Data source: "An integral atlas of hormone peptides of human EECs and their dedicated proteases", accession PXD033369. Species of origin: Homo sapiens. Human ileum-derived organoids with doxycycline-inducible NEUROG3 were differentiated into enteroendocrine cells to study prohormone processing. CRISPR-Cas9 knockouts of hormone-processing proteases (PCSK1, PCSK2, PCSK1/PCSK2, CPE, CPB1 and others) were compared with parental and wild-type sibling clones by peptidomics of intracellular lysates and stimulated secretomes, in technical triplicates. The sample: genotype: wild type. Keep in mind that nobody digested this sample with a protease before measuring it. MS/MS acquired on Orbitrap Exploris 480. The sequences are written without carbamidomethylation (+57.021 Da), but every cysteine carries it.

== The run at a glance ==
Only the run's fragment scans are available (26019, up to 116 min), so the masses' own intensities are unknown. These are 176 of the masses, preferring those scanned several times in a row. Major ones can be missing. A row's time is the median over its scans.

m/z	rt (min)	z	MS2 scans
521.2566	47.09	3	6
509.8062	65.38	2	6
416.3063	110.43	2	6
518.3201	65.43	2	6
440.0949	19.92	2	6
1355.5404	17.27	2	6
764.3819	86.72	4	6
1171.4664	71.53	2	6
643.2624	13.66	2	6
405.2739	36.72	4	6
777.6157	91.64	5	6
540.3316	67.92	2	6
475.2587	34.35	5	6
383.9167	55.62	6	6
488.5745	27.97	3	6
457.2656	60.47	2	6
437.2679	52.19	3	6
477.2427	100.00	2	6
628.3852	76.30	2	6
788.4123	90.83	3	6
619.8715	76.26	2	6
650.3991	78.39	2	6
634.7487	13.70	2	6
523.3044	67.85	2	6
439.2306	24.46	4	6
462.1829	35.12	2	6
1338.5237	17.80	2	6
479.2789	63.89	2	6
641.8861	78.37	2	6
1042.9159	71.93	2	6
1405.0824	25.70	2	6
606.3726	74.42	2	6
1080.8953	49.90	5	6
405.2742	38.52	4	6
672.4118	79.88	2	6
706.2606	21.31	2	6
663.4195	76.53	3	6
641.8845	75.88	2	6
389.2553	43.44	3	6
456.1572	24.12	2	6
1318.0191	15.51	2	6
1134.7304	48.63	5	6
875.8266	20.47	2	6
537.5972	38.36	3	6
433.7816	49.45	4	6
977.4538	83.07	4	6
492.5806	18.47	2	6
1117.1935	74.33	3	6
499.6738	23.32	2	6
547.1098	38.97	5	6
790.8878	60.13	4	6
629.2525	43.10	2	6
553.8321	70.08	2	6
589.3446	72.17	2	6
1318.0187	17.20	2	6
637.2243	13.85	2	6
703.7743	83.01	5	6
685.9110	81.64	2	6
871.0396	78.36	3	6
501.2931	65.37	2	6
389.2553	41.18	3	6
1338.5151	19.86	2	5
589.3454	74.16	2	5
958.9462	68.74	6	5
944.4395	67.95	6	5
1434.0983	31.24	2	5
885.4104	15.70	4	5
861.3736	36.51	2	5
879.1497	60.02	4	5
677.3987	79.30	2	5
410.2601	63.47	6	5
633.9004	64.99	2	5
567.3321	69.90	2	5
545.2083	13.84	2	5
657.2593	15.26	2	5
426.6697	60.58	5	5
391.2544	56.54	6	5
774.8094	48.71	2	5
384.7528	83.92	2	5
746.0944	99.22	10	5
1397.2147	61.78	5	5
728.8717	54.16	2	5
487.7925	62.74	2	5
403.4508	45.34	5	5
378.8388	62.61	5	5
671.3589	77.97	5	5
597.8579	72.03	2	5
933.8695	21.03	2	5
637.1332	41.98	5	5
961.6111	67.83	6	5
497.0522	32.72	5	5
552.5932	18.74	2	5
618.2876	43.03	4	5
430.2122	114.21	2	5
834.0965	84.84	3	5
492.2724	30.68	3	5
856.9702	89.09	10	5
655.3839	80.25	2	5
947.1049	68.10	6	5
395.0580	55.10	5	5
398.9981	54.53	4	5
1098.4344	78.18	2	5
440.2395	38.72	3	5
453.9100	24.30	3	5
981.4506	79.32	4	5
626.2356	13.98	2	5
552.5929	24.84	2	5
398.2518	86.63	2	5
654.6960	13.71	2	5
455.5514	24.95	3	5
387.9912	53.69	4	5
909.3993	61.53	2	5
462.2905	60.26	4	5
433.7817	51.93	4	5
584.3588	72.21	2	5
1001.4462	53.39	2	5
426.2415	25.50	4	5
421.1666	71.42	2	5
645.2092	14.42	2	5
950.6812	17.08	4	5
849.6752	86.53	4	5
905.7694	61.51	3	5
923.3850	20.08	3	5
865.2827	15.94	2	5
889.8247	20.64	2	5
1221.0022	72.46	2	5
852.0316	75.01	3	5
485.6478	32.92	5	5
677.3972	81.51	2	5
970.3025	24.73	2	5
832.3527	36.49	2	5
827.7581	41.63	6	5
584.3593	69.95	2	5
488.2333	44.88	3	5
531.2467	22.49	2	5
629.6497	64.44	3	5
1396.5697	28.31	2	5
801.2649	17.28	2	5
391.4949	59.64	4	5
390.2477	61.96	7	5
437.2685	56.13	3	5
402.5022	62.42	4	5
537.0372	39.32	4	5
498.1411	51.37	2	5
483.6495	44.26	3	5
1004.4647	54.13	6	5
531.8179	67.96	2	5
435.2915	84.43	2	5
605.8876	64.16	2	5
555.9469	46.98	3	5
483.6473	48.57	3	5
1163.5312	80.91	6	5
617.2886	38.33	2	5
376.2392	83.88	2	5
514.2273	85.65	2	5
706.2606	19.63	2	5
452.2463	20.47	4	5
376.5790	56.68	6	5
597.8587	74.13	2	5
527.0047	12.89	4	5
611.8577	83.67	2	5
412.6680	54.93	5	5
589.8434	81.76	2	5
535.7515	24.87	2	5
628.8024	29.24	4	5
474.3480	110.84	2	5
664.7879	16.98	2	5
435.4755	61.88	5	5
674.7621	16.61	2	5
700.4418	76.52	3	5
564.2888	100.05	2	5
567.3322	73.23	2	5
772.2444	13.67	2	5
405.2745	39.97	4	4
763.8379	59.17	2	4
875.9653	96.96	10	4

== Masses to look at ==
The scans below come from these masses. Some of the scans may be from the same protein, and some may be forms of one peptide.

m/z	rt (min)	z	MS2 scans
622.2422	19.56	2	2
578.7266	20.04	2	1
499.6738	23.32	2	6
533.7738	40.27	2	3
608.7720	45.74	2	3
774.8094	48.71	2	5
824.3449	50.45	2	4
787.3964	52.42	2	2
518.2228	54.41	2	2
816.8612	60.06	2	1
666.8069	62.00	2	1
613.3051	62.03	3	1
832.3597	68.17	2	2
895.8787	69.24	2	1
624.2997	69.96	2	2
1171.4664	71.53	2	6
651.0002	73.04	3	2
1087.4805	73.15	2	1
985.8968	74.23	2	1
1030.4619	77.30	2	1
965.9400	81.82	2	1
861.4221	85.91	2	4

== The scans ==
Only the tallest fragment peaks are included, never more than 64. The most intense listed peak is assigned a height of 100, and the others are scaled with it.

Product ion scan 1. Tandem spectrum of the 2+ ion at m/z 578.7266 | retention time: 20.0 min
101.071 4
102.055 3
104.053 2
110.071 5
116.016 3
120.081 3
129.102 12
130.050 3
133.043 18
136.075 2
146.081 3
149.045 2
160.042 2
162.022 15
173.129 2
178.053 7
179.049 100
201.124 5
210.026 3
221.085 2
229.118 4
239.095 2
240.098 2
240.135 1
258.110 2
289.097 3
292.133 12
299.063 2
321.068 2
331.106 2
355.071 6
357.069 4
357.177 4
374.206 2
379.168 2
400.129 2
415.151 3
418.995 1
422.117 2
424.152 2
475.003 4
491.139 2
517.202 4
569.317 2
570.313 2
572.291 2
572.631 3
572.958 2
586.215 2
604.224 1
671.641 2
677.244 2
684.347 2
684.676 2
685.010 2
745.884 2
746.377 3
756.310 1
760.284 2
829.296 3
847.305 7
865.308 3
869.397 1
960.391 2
Ranked matches:
1. VEQCCTSIC (99%)
Source protein: Insulin (INS, P01308)
Annotated peaks:
101.07,imm. Q
102.06,imm. E
133.04,imm. C(cam)
179.05,y1
201.12,a2
229.12,b2
240.10,internal-EQ-H2O
258.11,internal-EQ
289.10,internal-QC
292.13,y2
321.07,internal-CC
357.18,b3
379.17,y3
422.12,internal-CCT
517.20,b4
677.24,b5
760.28,b6-H2O
847.31,b7-H2O
865.31,b7
960.39,b8-H2O

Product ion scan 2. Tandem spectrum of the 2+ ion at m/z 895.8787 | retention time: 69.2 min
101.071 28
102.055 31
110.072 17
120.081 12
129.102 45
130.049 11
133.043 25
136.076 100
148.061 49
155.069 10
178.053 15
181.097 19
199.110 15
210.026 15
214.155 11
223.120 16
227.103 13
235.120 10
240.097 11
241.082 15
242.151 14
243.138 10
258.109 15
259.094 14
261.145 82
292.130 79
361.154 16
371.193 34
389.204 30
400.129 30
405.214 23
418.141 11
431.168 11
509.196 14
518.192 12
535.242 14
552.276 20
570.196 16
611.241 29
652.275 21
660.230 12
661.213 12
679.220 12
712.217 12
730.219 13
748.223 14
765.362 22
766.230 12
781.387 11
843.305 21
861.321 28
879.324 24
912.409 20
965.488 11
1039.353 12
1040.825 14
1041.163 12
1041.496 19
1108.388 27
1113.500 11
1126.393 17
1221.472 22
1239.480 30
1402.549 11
Ranked matches:
1. EQCCTSICSLYQLE (99%)
Source protein: Insulin (INS, P01308)
Annotated peaks:
101.07,imm. Q
102.06,a1
130.05,y1-H2O
133.04,imm. C(cam)
136.08,imm. Y
148.06,y1
214.16,internal-QL-CO
240.10,b2-H2O
241.08,b2-NH3
242.15,internal-QL
243.14,y2-H2O
258.11,b2
261.15,y2
292.13,internal-YQ
361.15,internal-SIC
371.19,y3-H2O
389.20,y3
400.13,b3-H2O
405.21,internal-LYQ
418.14,b3
535.24,y4-NH3
552.28,y4
661.21,b5-H2O
679.22,b5
861.32,b7-H2O
879.32,b7
912.41,y7
1039.35,b8
1108.39,b9-H2O
1126.39,b9
1221.47,b10-H2O
1239.48,b10
1402.55,b11

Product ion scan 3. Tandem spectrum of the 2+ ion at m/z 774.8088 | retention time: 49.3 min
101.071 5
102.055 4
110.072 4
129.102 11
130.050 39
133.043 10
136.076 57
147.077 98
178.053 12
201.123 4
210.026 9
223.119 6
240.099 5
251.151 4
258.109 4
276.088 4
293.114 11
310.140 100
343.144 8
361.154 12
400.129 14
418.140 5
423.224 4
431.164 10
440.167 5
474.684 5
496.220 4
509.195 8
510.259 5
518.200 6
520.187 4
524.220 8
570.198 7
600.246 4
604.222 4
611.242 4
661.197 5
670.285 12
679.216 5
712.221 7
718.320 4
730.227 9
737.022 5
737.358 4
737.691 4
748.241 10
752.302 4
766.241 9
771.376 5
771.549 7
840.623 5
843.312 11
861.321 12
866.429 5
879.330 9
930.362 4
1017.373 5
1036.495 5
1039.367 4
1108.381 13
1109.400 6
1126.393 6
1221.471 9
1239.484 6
Relative to scan 2, this peptide measures about 242.14 Da lighter. Recurring here: that scan's b2, b3, b5, b7, b8, b9 and b10. Shifted by that mass: that scan's y4 to 310.14 (y2 here), y7 to 670.29 (y5 here).
Ranked matches:
1. EQCCTSICSLYQ (99%)
Source protein: Insulin (INS, P01308)
Annotated peaks:
101.07,imm. Q
102.06,a1
130.05,y1-NH3
133.04,imm. C(cam)
136.08,imm. Y
147.08,y1
201.12,internal-SI
240.10,b2-H2O
258.11,b2
293.11,y2-NH3
310.14,y2
343.14,internal-SIC-H2O
361.15,internal-SIC
400.13,b3-H2O
418.14,b3
423.22,y3
510.26,y4
524.22,internal-CSLY
661.20,b5-H2O
670.29,y5
679.22,b5
748.24,b6-H2O
766.24,b6
861.32,b7-H2O
879.33,b7
1039.37,b8
1108.38,b9-H2O
1126.39,b9
1221.47,b10-H2O
1239.48,b10

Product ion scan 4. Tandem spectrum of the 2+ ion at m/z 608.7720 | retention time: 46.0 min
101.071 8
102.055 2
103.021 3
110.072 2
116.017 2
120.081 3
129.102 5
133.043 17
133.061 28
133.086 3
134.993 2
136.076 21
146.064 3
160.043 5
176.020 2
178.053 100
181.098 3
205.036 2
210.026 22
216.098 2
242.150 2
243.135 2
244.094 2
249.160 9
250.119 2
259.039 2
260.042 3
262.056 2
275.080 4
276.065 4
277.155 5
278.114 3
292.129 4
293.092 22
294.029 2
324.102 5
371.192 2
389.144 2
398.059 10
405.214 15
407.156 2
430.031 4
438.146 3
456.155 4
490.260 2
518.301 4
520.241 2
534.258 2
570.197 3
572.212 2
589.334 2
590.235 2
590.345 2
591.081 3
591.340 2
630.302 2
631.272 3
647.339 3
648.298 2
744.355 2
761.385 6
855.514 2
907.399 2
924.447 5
Ranked matches:
1. LYQLENYCN (99%)
Source protein: Insulin (INS, P01308)
Annotated peaks:
101.07,imm. Q
102.06,imm. E
133.04,imm. C(cam)
133.06,y1
136.08,imm. Y
249.16,a2
275.08,y2-H2O
276.07,y2-NH3
277.16,b2
293.09,y2
371.19,internal-QLE
389.14,internal-ENY-H2O
405.21,b3
407.16,internal-ENY
438.15,y3-H2O
456.16,y3
518.30,b4
520.24,internal-LENY
534.26,internal-YQLE
570.20,y4
647.34,b5
744.36,b6-NH3
761.39,b6
924.45,b7

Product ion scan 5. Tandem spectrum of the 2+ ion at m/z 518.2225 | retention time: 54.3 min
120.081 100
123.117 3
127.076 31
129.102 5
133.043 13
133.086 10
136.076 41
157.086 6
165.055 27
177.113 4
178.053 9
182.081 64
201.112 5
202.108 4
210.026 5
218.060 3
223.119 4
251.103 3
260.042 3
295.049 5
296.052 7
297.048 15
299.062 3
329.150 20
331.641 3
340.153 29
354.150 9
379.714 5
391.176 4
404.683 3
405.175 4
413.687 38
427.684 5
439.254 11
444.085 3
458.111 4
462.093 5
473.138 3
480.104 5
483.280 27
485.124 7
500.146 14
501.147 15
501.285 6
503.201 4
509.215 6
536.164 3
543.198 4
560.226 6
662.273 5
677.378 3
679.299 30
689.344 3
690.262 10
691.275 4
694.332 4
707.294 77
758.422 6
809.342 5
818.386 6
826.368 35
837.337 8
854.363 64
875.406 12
Ranked matches:
1. CGERGFFY (99%)
Source protein: Insulin (INS, P01308) (or a close relative)
Annotated peaks:
120.08,imm. F
133.04,a1
136.08,imm. Y
182.08,y1
218.06,b2
329.15,y2
354.15,b6++
427.68,b7++
503.20,b4
509.22,parent-H2O++
543.20,b5-NH3
560.23,b5
679.30,a6
689.34,y5
690.26,b6-NH3
707.29,b6
818.39,y6
826.37,a7
837.34,b7-NH3
854.36,b7
875.41,y7

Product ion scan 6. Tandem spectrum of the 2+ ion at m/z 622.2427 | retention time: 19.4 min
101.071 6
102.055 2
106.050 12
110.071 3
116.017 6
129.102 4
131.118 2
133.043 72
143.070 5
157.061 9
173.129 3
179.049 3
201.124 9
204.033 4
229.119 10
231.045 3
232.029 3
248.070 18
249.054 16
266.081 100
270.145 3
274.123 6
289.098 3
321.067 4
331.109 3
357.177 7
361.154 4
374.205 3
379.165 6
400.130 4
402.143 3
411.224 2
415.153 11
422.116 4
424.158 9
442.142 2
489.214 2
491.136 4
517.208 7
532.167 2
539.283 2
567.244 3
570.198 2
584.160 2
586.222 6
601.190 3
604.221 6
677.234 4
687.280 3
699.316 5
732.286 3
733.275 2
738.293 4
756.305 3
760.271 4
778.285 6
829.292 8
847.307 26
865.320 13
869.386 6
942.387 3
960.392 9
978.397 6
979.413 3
Relative to scan 1, the neutral mass is about 87.03 Da heavier. Recurring here: that scan's b2, b3, b4, b5 and b7. Moved by the same mass: scan 1's y1 to 266.08 (y2 here), y2 to 379.17 (y3 here).
Ranked matches:
1. VEQCCTSICS (99%)
Source protein: Insulin (INS, P01308)
Annotated peaks:
101.07,imm. Q
102.06,imm. E
106.05,y1
133.04,imm. C(cam)
201.12,a2
229.12,b2
248.07,y2-H2O
266.08,y2
274.12,internal-IC
289.10,internal-QC
321.07,internal-CC
357.18,b3
361.15,y3-H2O
379.17,y3
422.12,internal-CCT
489.21,a4
517.21,b4
567.24,y5
677.23,b5
760.27,b6-H2O
778.29,b6
847.31,b7-H2O
865.32,b7
960.39,b8-H2O
978.40,b8

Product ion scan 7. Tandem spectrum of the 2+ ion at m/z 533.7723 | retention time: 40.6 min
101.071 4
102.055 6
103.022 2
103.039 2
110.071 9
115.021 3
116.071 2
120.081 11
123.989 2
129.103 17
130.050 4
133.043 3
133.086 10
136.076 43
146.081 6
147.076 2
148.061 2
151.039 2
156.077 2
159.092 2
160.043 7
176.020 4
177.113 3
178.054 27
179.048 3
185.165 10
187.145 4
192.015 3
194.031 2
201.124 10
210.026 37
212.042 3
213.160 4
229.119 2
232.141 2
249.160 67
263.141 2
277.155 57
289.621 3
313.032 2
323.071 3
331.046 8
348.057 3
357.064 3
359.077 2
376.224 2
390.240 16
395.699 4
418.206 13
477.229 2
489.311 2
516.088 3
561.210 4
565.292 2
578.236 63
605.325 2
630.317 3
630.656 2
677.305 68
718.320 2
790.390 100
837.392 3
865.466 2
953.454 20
Ranked matches:
1. LYLVCGERG (99%)
Source protein: Insulin (INS, P01308) (or a close relative)
Annotated peaks:
102.06,imm. E
133.04,imm. C(cam)
136.08,imm. Y
185.17,internal-LV-CO
213.16,internal-LV
232.14,y2
249.16,a2
277.16,b2
289.62,y5++
376.22,internal-YLV
390.24,b3
395.70,y7++
418.21,y4
477.23,y8++
489.31,b4
561.21,y5-NH3
578.24,y5
677.31,y6
790.39,y7
953.45,y8

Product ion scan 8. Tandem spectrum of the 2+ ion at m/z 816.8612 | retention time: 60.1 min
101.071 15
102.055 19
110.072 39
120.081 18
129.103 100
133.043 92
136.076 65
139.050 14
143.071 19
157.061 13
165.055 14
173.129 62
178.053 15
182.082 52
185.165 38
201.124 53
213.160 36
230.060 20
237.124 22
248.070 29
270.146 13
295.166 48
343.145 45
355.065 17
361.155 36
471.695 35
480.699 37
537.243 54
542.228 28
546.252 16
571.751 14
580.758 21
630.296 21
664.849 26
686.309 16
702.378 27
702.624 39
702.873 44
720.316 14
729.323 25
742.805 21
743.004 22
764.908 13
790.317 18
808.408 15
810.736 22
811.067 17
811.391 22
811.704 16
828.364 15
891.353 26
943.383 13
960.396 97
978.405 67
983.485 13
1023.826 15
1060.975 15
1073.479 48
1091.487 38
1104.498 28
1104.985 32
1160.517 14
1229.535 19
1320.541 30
Ranked matches:
1. IVEQCCTSICSLY (99%)
Source protein: Insulin (INS, P01308)
Annotated peaks:
101.07,imm. Q
102.06,imm. E
133.04,imm. C(cam)
136.08,imm. Y
182.08,y1
185.17,a2
213.16,b2
295.17,y2
343.15,internal-SIC-H2O
361.16,internal-SIC
542.23,y4
630.30,b5
790.32,b6
960.40,b8-H2O
978.41,b8
1073.48,b9-H2O
1091.49,b9
1320.54,b11-H2O

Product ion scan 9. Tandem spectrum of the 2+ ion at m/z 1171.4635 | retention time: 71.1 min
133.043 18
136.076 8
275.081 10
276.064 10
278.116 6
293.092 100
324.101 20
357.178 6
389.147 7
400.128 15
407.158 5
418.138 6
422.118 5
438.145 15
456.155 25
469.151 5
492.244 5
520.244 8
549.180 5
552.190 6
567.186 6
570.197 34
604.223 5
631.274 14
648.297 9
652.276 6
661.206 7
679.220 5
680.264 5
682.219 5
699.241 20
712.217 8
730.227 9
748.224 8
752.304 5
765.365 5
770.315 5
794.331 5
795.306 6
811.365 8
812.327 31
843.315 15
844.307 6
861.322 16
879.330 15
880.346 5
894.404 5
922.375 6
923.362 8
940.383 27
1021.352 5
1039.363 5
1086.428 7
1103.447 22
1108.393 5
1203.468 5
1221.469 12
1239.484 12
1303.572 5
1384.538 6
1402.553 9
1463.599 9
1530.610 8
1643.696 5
Relative to scan 2, the neutral mass is about 551.17 Da heavier. The peaks in common include scan 2's b3, b5, b7, b8, b10 and b11. Moved by the same mass: that scan's y1 to 699.24 (y5 here), y2 to 812.33 (y6 here), y3 to 940.38 (y7 here), y4 to 1103.45 (y8 here), y7 to 1463.60 (y11 here).
Ranked matches:
1. EQCCTSICSLYQLENYCN (99%)
Source protein: Insulin (INS, P01308)
Annotated peaks:
133.04,imm. C(cam)
136.08,imm. Y
275.08,y2-H2O
276.06,y2-NH3
278.12,internal-NY
293.09,y2
324.10,internal-YC
357.18,internal-LEN
389.15,internal-ENY-H2O
400.13,b3-H2O
407.16,internal-ENY
418.14,b3
422.12,internal-CCT
438.15,y3-H2O
456.16,y3
492.24,internal-SLYQ
520.24,internal-LENY
552.19,y4-H2O
567.19,internal-ENYC
570.20,y4
661.21,b5-H2O
679.22,b5
682.22,y5-NH3
699.24,y5
795.31,y6-NH3
812.33,y6
861.32,b7-H2O
879.33,b7
922.38,y7-H2O
923.36,y7-NH3
940.38,y7
1021.35,b8-H2O
1039.36,b8
1086.43,y8-NH3
1103.45,y8
1108.39,b9-H2O
1221.47,b10-H2O
1239.48,b10
1303.57,y10
1384.54,b11-H2O
1402.55,b11
1463.60,y11
1530.61,b12
1643.70,b13

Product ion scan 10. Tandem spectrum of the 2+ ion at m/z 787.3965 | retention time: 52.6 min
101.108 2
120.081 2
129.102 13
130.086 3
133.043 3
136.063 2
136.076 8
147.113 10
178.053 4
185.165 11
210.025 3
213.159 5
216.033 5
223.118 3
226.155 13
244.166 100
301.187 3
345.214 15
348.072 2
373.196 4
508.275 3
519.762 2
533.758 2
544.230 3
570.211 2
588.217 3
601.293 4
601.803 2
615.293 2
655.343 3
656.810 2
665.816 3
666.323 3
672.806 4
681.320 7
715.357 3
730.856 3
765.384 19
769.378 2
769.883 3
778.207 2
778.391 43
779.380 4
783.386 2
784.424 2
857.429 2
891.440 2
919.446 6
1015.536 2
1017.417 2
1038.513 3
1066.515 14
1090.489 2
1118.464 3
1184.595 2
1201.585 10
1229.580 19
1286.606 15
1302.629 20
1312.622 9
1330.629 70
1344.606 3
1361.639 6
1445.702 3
Ranked matches:
1. LVCGERGFFYTPK (99%)
Source protein: Insulin (INS, P01308) (or a close relative)
Annotated peaks:
101.11,imm. K
120.08,imm. F
129.10,y1-H2O
130.09,y1-NH3
133.04,imm. C(cam)
136.08,imm. Y
147.11,y1
185.17,a2
213.16,b2
226.16,y2-H2O
244.17,y2
345.21,y3
373.20,b3
508.28,y4
533.76,b9++
615.29,b10++
655.34,y5
656.81,b11-H2O++
665.82,b11++
666.32,b11++ isotope
672.81,y11-NH3++
681.32,y11++
715.36,b6
730.86,y12++
778.39,parent-H2O++
919.45,b8
1015.54,y8
1038.51,a9
1066.52,b9
1201.59,a10
1229.58,b10
1302.63,a11
1312.62,b11-H2O
1330.63,b11
1344.61,y11-NH3
1361.64,y11

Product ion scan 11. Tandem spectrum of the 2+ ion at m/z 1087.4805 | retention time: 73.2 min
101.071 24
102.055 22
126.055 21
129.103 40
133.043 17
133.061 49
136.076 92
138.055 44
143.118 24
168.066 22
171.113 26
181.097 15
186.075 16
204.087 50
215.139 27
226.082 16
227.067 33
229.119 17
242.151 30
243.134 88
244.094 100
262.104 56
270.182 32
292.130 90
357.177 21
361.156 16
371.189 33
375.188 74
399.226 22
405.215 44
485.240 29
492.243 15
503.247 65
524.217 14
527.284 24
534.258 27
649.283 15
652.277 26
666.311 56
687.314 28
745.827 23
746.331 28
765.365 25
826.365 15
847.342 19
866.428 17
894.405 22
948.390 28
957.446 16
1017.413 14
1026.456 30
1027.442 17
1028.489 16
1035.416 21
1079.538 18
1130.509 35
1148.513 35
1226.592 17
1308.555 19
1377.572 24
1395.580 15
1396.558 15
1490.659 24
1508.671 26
Ranked matches:
1. GIVEQCCTSICSLYQLEN (99%)
Source protein: Insulin (INS, P01308)
Annotated peaks:
101.07,imm. Q
102.06,imm. E
133.04,imm. C(cam)
133.06,y1
136.08,imm. Y
143.12,a2
171.11,b2
215.14,internal-LE-CO
229.12,internal-VE
242.15,internal-QL
243.13,internal-LE
244.09,y2-H2O
262.10,y2
270.18,b3
292.13,internal-YQ
357.18,y3-H2O
361.16,internal-SIC
375.19,y3
399.23,b4
405.22,internal-LYQ
485.24,y4-H2O
492.24,internal-SLYQ
503.25,y4
524.22,internal-CSLY
527.28,b5
534.26,internal-YQLE
649.28,y5-NH3
666.31,y5
687.31,b6
847.34,b7
866.43,y7
948.39,b8
1017.41,b9-H2O
1026.46,y8
1035.42,b9
1130.51,b10-H2O
1148.51,b10
1226.59,y10
1308.56,b11
1377.57,b12-H2O
1395.58,b12
1490.66,b13-H2O
1508.67,b13

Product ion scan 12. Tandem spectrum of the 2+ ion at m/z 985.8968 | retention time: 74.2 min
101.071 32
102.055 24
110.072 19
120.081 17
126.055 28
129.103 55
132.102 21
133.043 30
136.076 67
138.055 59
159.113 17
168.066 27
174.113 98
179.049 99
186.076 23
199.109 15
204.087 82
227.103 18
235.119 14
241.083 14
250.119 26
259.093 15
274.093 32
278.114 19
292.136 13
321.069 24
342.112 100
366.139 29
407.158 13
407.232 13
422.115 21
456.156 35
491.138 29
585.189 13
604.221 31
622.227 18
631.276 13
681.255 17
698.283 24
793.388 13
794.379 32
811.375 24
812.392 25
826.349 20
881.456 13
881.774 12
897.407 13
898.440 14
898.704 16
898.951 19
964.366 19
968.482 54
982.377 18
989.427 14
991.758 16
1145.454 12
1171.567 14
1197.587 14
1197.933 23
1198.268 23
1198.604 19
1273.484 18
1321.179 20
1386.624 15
Ranked matches:
1. CCTSICSLYQLENYC (99%)
Source protein: Insulin (INS, P01308)
Annotated peaks:
101.07,imm. Q
102.06,imm. E
133.04,a1
136.08,imm. Y
179.05,y1
321.07,b2
342.11,y2
407.16,internal-ENY
422.12,b3
456.16,y3
491.14,b4-H2O
585.19,y4
604.22,b5-H2O
622.23,b5
681.26,y5-NH3
698.28,y5
826.35,y6
964.37,b8-H2O
982.38,b8
1145.45,b9
1273.48,b10

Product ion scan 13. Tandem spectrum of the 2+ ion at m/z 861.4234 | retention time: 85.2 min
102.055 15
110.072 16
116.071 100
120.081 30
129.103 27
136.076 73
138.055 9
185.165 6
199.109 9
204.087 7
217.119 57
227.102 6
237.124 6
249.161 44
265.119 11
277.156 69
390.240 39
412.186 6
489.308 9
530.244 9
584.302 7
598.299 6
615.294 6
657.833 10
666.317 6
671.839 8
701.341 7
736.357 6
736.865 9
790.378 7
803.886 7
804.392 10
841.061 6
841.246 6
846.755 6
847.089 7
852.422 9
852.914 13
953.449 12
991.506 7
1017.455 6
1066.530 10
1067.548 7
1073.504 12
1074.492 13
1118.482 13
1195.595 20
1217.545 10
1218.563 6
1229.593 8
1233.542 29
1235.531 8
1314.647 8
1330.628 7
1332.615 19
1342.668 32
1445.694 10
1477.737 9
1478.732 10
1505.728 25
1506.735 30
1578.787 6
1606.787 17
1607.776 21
Relative to scan 7, this peptide measures about 655.30 Da heavier. The peaks in common include scan 7's b2, b3 and b4. Shifted by that mass: that scan's y4 to 1073.50 (y9 here), y5 to 1233.54 (y10 here), y6 to 1332.62 (y11 here), y7 to 1445.69 (y12 here).
Ranked matches:
1. LYLVCGERGFFYTP (99%)
Source protein: Insulin (INS, P01308) (or a close relative)
Annotated peaks:
102.06,imm. E
116.07,y1
120.08,imm. F
136.08,imm. Y
199.11,y2-H2O
217.12,y2
237.12,internal-YT-CO
249.16,a2
265.12,internal-YT
277.16,b2
390.24,b3
412.19,internal-FYT
489.31,b4
598.30,b10++
671.84,b11++
803.89,b13++
804.39,b13++ isotope
852.42,parent-H2O++
852.91,parent-NH3++
991.51,b8
1073.50,y9
1195.60,b10
1233.54,y10
1332.62,y11
1342.67,b11
1445.69,y12
1477.74,a12
1478.73,a12 isotope
1505.73,b12
1506.74,b12 isotope
1578.79,a13
1606.79,b13

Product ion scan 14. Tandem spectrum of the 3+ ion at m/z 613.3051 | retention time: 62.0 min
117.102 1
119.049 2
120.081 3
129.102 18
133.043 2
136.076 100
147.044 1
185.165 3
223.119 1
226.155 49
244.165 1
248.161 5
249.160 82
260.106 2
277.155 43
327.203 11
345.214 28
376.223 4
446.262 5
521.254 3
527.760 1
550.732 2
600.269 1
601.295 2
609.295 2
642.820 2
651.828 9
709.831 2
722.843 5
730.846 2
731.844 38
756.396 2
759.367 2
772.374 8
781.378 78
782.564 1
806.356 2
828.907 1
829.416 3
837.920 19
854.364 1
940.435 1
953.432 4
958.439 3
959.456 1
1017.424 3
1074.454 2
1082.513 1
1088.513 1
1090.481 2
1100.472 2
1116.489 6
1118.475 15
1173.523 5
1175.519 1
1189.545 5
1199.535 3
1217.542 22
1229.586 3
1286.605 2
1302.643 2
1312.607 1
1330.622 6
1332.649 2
Ranked matches:
1. YLVCGERGFFYTPKT (99%)
Source protein: Insulin (INS, P01308) (or a close relative)
Annotated peaks:
120.08,imm. F
133.04,imm. C(cam)
136.08,imm. Y
226.16,internal-PK
248.16,y2
249.16,a2
260.11,internal-VC
277.16,b2
327.20,y3-H2O
345.21,y3
376.22,b3
446.26,y4
521.25,y13+++
642.82,y11-H2O++
651.83,y11++
722.84,y12-H2O++
731.84,y12++
756.40,y6
772.37,y13-H2O++
781.38,y13++
828.91,y14-H2O++
837.92,y14++
1082.51,b9
1229.59,b10
1302.64,y11

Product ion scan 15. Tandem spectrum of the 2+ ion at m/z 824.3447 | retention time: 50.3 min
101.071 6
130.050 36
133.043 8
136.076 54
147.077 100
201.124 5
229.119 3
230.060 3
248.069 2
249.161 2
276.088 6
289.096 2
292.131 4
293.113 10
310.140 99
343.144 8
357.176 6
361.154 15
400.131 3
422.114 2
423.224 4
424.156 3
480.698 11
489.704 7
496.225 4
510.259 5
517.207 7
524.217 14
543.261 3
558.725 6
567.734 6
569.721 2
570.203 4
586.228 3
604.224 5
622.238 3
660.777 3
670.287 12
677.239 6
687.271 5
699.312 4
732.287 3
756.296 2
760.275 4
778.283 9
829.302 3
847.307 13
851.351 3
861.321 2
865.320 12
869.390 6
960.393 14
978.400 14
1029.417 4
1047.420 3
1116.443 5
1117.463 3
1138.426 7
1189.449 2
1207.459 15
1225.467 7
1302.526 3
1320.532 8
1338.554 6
Relative to scan 3, this peptide measures about 99.07 Da heavier. Shared peaks include that scan's y1, y2, y3, y4 and y5. Moved by the same mass: that scan's b2 to 357.18 (b3 here), b3 to 517.21 (b4 here), b5 to 778.28 (b6 here), b6 to 865.32 (b7 here), b7 to 978.40 (b8 here).
Ranked matches:
1. VEQCCTSICSLYQ (99%)
Source protein: Insulin (INS, P01308)
Annotated peaks:
101.07,imm. Q
130.05,y1-NH3
133.04,imm. C(cam)
136.08,imm. Y
147.08,y1
201.12,a2
229.12,b2
230.06,internal-CS-H2O
248.07,internal-CS
289.10,internal-QC
292.13,y2-H2O
293.11,y2-NH3
310.14,y2
343.14,internal-SIC-H2O
357.18,b3
361.15,internal-SIC
422.11,internal-CCT
423.22,y3
510.26,y4
517.21,b4
524.22,internal-CSLY
670.29,y5
677.24,b5
760.28,b6-H2O
778.28,b6
847.31,b7-H2O
865.32,b7
960.39,b8-H2O
978.40,b8
1138.43,b9
1207.46,b10-H2O
1225.47,b10
1320.53,b11-H2O
1338.55,b11

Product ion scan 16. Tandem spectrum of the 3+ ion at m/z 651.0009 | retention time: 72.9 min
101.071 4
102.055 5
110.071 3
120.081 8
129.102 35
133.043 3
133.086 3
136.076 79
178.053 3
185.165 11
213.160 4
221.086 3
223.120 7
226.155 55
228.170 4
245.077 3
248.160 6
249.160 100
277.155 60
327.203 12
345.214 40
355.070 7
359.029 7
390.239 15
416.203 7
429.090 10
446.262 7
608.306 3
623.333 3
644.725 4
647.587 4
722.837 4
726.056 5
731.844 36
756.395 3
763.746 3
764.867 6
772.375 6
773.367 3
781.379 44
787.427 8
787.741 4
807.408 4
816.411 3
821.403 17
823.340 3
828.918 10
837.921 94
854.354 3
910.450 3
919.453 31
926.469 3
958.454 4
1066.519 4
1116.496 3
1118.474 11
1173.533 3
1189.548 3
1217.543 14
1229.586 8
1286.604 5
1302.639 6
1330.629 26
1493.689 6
Relative to scan 14, this peptide measures about 113.09 Da heavier. Shared peaks include scan 14's y2, y3, y4, y6, y12++, y13++ and y14++. Shifted by that mass: that scan's b2 to 390.24 (b3 here).
Ranked matches:
1. LYLVCGERGFFYTPKT (99%)
Source protein: Insulin (INS, P01308) (or a close relative)
Annotated peaks:
102.06,y1-H2O
120.08,imm. F
133.04,imm. C(cam)
136.08,imm. Y
185.17,internal-LV-CO
213.16,internal-LV
226.16,internal-PK
248.16,y2
249.16,a2
277.16,b2
327.20,y3-H2O
345.21,y3
390.24,b3
446.26,y4
722.84,y12-H2O++
731.84,y12++
756.40,y6
772.38,y13-H2O++
781.38,y13++
828.92,y14-H2O++
837.92,y14++
910.45,y15-H2O++
919.45,y15++

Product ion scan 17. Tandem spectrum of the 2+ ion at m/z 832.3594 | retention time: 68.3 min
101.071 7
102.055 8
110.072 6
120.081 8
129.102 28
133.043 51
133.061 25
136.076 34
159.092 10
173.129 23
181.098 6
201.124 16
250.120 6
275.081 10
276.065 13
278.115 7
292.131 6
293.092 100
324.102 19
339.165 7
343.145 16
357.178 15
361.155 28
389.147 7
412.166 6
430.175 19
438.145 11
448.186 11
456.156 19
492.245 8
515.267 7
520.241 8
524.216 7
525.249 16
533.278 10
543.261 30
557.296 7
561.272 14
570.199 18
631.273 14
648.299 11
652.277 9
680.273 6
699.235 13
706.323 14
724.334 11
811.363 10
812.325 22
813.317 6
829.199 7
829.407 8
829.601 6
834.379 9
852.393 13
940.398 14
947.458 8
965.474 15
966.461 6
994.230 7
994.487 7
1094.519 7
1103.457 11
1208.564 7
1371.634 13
Relative to scan 4, this peptide measures about 447.17 Da heavier. The peaks in common include scan 4's y1, y2, y3 and y4. Shifted by that mass: that scan's b2 to 724.33 (b6 here), b3 to 852.39 (b7 here), b4 to 965.47 (b8 here), b5 to 1094.52 (b9 here), b6 to 1208.56 (b10 here).
Ranked matches:
1. SICSLYQLENYCN (99%)
Source protein: Insulin (INS, P01308)
Annotated peaks:
101.07,imm. Q
102.06,imm. E
133.04,imm. C(cam)
133.06,y1
136.08,imm. Y
173.13,a2
201.12,b2
250.12,internal-NY-CO
275.08,y2-H2O
276.07,y2-NH3
278.12,internal-NY
292.13,internal-YQ
293.09,y2
324.10,internal-YC
339.17,internal-LEN-H2O
343.15,b3-H2O
357.18,internal-LEN
361.16,b3
430.18,b4-H2O
438.15,y3-H2O
448.19,b4
456.16,y3
492.25,internal-SLYQ
520.24,internal-LENY
524.22,internal-CSLY
533.28,a5
543.26,b5-H2O
561.27,b5
570.20,y4
699.24,y5
706.32,b6-H2O
724.33,b6
812.33,y6
834.38,b7-H2O
852.39,b7
965.47,b8
1094.52,b9
1103.46,y8
1208.56,b10
1371.63,b11

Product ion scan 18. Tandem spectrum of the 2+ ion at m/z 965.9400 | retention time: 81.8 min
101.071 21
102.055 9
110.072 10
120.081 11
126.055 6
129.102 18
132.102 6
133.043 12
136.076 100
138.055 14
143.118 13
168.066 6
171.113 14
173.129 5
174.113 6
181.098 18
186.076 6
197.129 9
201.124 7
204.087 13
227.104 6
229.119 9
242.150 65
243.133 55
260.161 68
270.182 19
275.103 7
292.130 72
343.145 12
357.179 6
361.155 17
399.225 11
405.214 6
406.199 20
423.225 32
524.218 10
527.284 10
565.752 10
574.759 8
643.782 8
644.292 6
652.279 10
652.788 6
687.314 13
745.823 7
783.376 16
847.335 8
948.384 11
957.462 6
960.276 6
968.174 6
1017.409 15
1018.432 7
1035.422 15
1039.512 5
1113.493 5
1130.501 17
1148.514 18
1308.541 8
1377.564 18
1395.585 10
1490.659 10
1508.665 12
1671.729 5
Against scan 11, this peptide measures about 243.08 Da lighter. The peaks in common include that scan's b6, b7, b8, b9, b10, b11, b12 and b13. Shifted by that mass: that scan's y3 to 132.10 (y1 here), y4 to 260.16 (y2 here), y5 to 423.23 (y3 here), y8 to 783.38 (y6 here).
Ranked matches:
1. GIVEQCCTSICSLYQL (99%)
Source protein: Insulin (INS, P01308)
Annotated peaks:
101.07,imm. Q
102.06,imm. E
132.10,y1
133.04,imm. C(cam)
136.08,imm. Y
143.12,a2
171.11,b2
173.13,internal-SI-CO
201.12,internal-SI
229.12,internal-VE
242.15,y2-H2O
243.13,y2-NH3
260.16,y2
270.18,b3
292.13,internal-YQ
343.15,internal-SIC-H2O
357.18,internal-VEQ
361.16,internal-SIC
399.23,b4
405.21,y3-H2O
406.20,y3-NH3
423.23,y3
524.22,internal-CSLY
527.28,b5
687.31,b6
783.38,y6
847.34,b7
948.38,b8
1017.41,b9-H2O
1035.42,b9
1130.50,b10-H2O
1148.51,b10
1308.54,b11
1377.56,b12-H2O
1395.59,b12
1490.66,b13-H2O
1508.67,b13
1671.73,b14

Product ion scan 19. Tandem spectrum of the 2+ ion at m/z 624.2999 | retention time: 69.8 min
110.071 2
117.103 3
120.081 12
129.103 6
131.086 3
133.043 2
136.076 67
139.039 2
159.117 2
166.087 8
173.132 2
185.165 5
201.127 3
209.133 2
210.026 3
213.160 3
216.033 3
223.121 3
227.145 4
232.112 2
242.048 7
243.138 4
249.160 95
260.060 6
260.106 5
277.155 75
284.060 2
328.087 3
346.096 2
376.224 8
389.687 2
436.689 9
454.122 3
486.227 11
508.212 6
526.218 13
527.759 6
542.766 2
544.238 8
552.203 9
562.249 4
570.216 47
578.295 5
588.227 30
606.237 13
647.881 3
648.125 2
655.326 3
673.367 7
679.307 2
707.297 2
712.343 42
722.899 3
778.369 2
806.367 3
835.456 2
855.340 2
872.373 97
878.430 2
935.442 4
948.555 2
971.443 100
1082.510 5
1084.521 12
Relative to scan 14, the neutral mass is about 590.31 Da lighter. Recurring here: scan 14's b2, b3 and b9. Moved by the same mass, divided by the ion's charge: that scan's y6 to 166.09 (y1 here), y11 to 712.34 (y6 here), y12++ to 436.69 (y7++ here), y13++ to 486.23 (y8++ here), y14++ to 542.77 (y9++ here).
Ranked matches:
1. YLVCGERGFF (99%)
Source protein: Insulin (INS, P01308) (or a close relative)
Annotated peaks:
120.08,imm. F
133.04,imm. C(cam)
136.08,imm. Y
166.09,y1
185.17,internal-LV-CO
213.16,internal-LV
232.11,internal-VC-CO
249.16,a2
260.11,internal-VC
277.16,b2
376.22,b3
436.69,y7++
486.23,y8++
542.77,y9++
655.33,y5
712.34,y6
855.34,y7-NH3
872.37,y7
935.44,b8
971.44,y8
1082.51,b9
1084.52,y9

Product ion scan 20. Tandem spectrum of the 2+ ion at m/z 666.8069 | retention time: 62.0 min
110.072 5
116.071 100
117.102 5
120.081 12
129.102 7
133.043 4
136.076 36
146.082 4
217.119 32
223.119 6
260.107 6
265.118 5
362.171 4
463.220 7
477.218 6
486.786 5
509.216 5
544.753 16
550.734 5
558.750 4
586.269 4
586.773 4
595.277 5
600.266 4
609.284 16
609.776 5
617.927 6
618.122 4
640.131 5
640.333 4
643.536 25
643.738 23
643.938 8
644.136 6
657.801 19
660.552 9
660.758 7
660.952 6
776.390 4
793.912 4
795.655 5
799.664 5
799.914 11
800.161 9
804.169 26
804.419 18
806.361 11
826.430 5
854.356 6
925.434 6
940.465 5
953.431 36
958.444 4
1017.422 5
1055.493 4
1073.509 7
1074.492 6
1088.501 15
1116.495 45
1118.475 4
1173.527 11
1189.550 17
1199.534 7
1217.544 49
Relative to scan 13, this peptide measures about 389.23 Da lighter. Shared peaks include scan 13's y1, y2 and y9. Shifted by that mass, divided by the ion's charge: scan 13's b10 to 806.36 (b7 here), b11 to 953.43 (b8 here), b11++ to 477.22 (b8++ here), b12 to 1116.50 (b9 here), b13 to 1217.54 (b10 here).
Ranked matches:
1. VCGERGFFYTP (85%)
Source protein: Insulin (INS, P01308) (or a close relative)
Annotated peaks:
116.07,y1
120.08,imm. F
133.04,imm. C(cam)
136.08,imm. Y
217.12,y2
260.11,b2
265.12,internal-YT
362.17,y3-H2O
477.22,b8++
558.75,b9++
600.27,b10-H2O++
657.80,parent-H2O++
806.36,b7
925.43,a8
953.43,b8
1055.49,y9-H2O
1073.51,y9
1088.50,a9
1116.50,b9
1189.55,a10
1199.53,b10-H2O
1217.54,b10

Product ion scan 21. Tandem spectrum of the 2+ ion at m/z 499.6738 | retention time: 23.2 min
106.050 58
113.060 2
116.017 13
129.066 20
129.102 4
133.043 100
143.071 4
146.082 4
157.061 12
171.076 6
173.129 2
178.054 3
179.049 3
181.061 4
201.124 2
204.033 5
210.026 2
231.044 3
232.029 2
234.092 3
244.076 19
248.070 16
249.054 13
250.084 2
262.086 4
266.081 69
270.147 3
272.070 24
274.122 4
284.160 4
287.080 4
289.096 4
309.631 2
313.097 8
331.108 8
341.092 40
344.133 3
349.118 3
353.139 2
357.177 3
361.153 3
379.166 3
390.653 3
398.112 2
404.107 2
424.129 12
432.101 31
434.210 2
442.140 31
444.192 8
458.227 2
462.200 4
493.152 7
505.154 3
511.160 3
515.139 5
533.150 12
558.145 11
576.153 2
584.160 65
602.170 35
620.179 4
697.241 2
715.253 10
Relative to scan 6, this peptide measures about 245.14 Da lighter. Recurring here: that scan's y1, y2 and y3. Moved by the same mass: that scan's b4 to 272.07 (b2 here), b5 to 432.10 (b3 here), b6 to 533.15 (b4 here), b7 to 620.18 (b5 here).
Ranked matches:
1. (-17.03)-QCCTSICS (99%)
Source protein: Insulin (INS, P01308)
Annotated peaks:
106.05,y1
133.04,imm. C(cam)
244.08,a2
248.07,y2-H2O
266.08,y2
272.07,b2
331.11,internal-CTS-H2O
349.12,internal-CTS
361.15,y3-H2O
379.17,y3
404.11,a3
432.10,b3
462.20,internal-CTSI
505.15,a4
515.14,b4-H2O
533.15,b4
602.17,b5-H2O
620.18,b5
715.25,b6-H2O

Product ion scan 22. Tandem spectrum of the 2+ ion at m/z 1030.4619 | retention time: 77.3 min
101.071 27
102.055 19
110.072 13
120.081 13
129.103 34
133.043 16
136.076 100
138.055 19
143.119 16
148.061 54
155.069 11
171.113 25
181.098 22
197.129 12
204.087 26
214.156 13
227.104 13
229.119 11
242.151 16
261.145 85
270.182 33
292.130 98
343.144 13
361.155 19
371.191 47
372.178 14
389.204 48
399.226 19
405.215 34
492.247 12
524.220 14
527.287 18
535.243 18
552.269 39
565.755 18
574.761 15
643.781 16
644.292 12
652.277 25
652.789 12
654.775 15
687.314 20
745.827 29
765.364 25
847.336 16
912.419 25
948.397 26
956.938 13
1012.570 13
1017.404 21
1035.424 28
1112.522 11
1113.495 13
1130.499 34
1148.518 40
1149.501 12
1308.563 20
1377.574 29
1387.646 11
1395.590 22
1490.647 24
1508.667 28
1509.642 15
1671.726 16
Relative to scan 11, this peptide measures about 114.04 Da lighter. The peaks in common include that scan's b6, b7, b8, b9, b10, b11, b12 and b13. Moved by the same mass: scan 11's y3 to 261.15 (y2 here), y4 to 389.20 (y3 here), y5 to 552.27 (y4 here), y8 to 912.42 (y7 here).
Ranked matches:
1. GIVEQCCTSICSLYQLE (99%)
Source protein: Insulin (INS, P01308)
Annotated peaks:
101.07,imm. Q
102.06,imm. E
133.04,imm. C(cam)
136.08,imm. Y
143.12,a2
148.06,y1
171.11,b2
214.16,internal-QL-CO
229.12,internal-VE
242.15,internal-QL
261.15,y2
270.18,b3
292.13,internal-YQ
343.14,internal-SIC-H2O
361.16,internal-SIC
371.19,y3-H2O
372.18,y3-NH3
389.20,y3
399.23,b4
405.22,internal-LYQ
492.25,internal-SLYQ
524.22,internal-CSLY
527.29,b5
535.24,y4-NH3
552.27,y4
687.31,b6
847.34,b7
912.42,y7
948.40,b8
1017.40,b9-H2O
1035.42,b9
1112.52,y9
1130.50,b10-H2O
1148.52,b10
1308.56,b11
1377.57,b12-H2O
1395.59,b12
1490.65,b13-H2O
1508.67,b13
1671.73,b14

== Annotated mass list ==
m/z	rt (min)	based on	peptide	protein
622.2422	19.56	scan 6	VEQCCTSICS	INS
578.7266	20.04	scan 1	VEQCCTSIC	INS
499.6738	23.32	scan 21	(-17.03)-QCCTSICS	INS
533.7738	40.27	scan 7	LYLVCGERG	INS (or a close relative)
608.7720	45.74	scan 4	LYQLENYCN	INS
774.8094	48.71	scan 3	EQCCTSICSLYQ	INS
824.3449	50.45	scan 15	VEQCCTSICSLYQ	INS
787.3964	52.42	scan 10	LVCGERGFFYTPK	INS (or a close relative)
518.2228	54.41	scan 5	CGERGFFY	INS (or a close relative)
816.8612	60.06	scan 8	IVEQCCTSICSLY	INS
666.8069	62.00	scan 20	VCGERGFFYTP	INS (or a close relative)
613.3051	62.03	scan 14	YLVCGERGFFYTPKT	INS (or a close relative)
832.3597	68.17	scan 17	SICSLYQLENYCN	INS
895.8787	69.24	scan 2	EQCCTSICSLYQLE	INS
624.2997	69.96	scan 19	YLVCGERGFF	INS (or a close relative)
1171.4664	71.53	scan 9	EQCCTSICSLYQLENYCN	INS
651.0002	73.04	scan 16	LYLVCGERGFFYTPKT	INS (or a close relative)
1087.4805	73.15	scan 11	GIVEQCCTSICSLYQLEN	INS
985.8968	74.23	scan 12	CCTSICSLYQLENYC	INS
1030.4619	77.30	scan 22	GIVEQCCTSICSLYQLE	INS
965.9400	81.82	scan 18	GIVEQCCTSICSLYQL	INS
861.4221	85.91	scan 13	LYLVCGERGFFYTP	INS (or a close relative)

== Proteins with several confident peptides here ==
- Scans 1, 2, 3, 4, 5, 6, 7, 8, 9, 10, 11, 12, 13, 14, 15, 16, 17, 18, 19, 20, 21 and 22: 22 peptides of Insulin (INS, P01308). These scans cover residues 39-54 and 90-110 of its 110 residues. 8 of the peptides could also come from a close relative.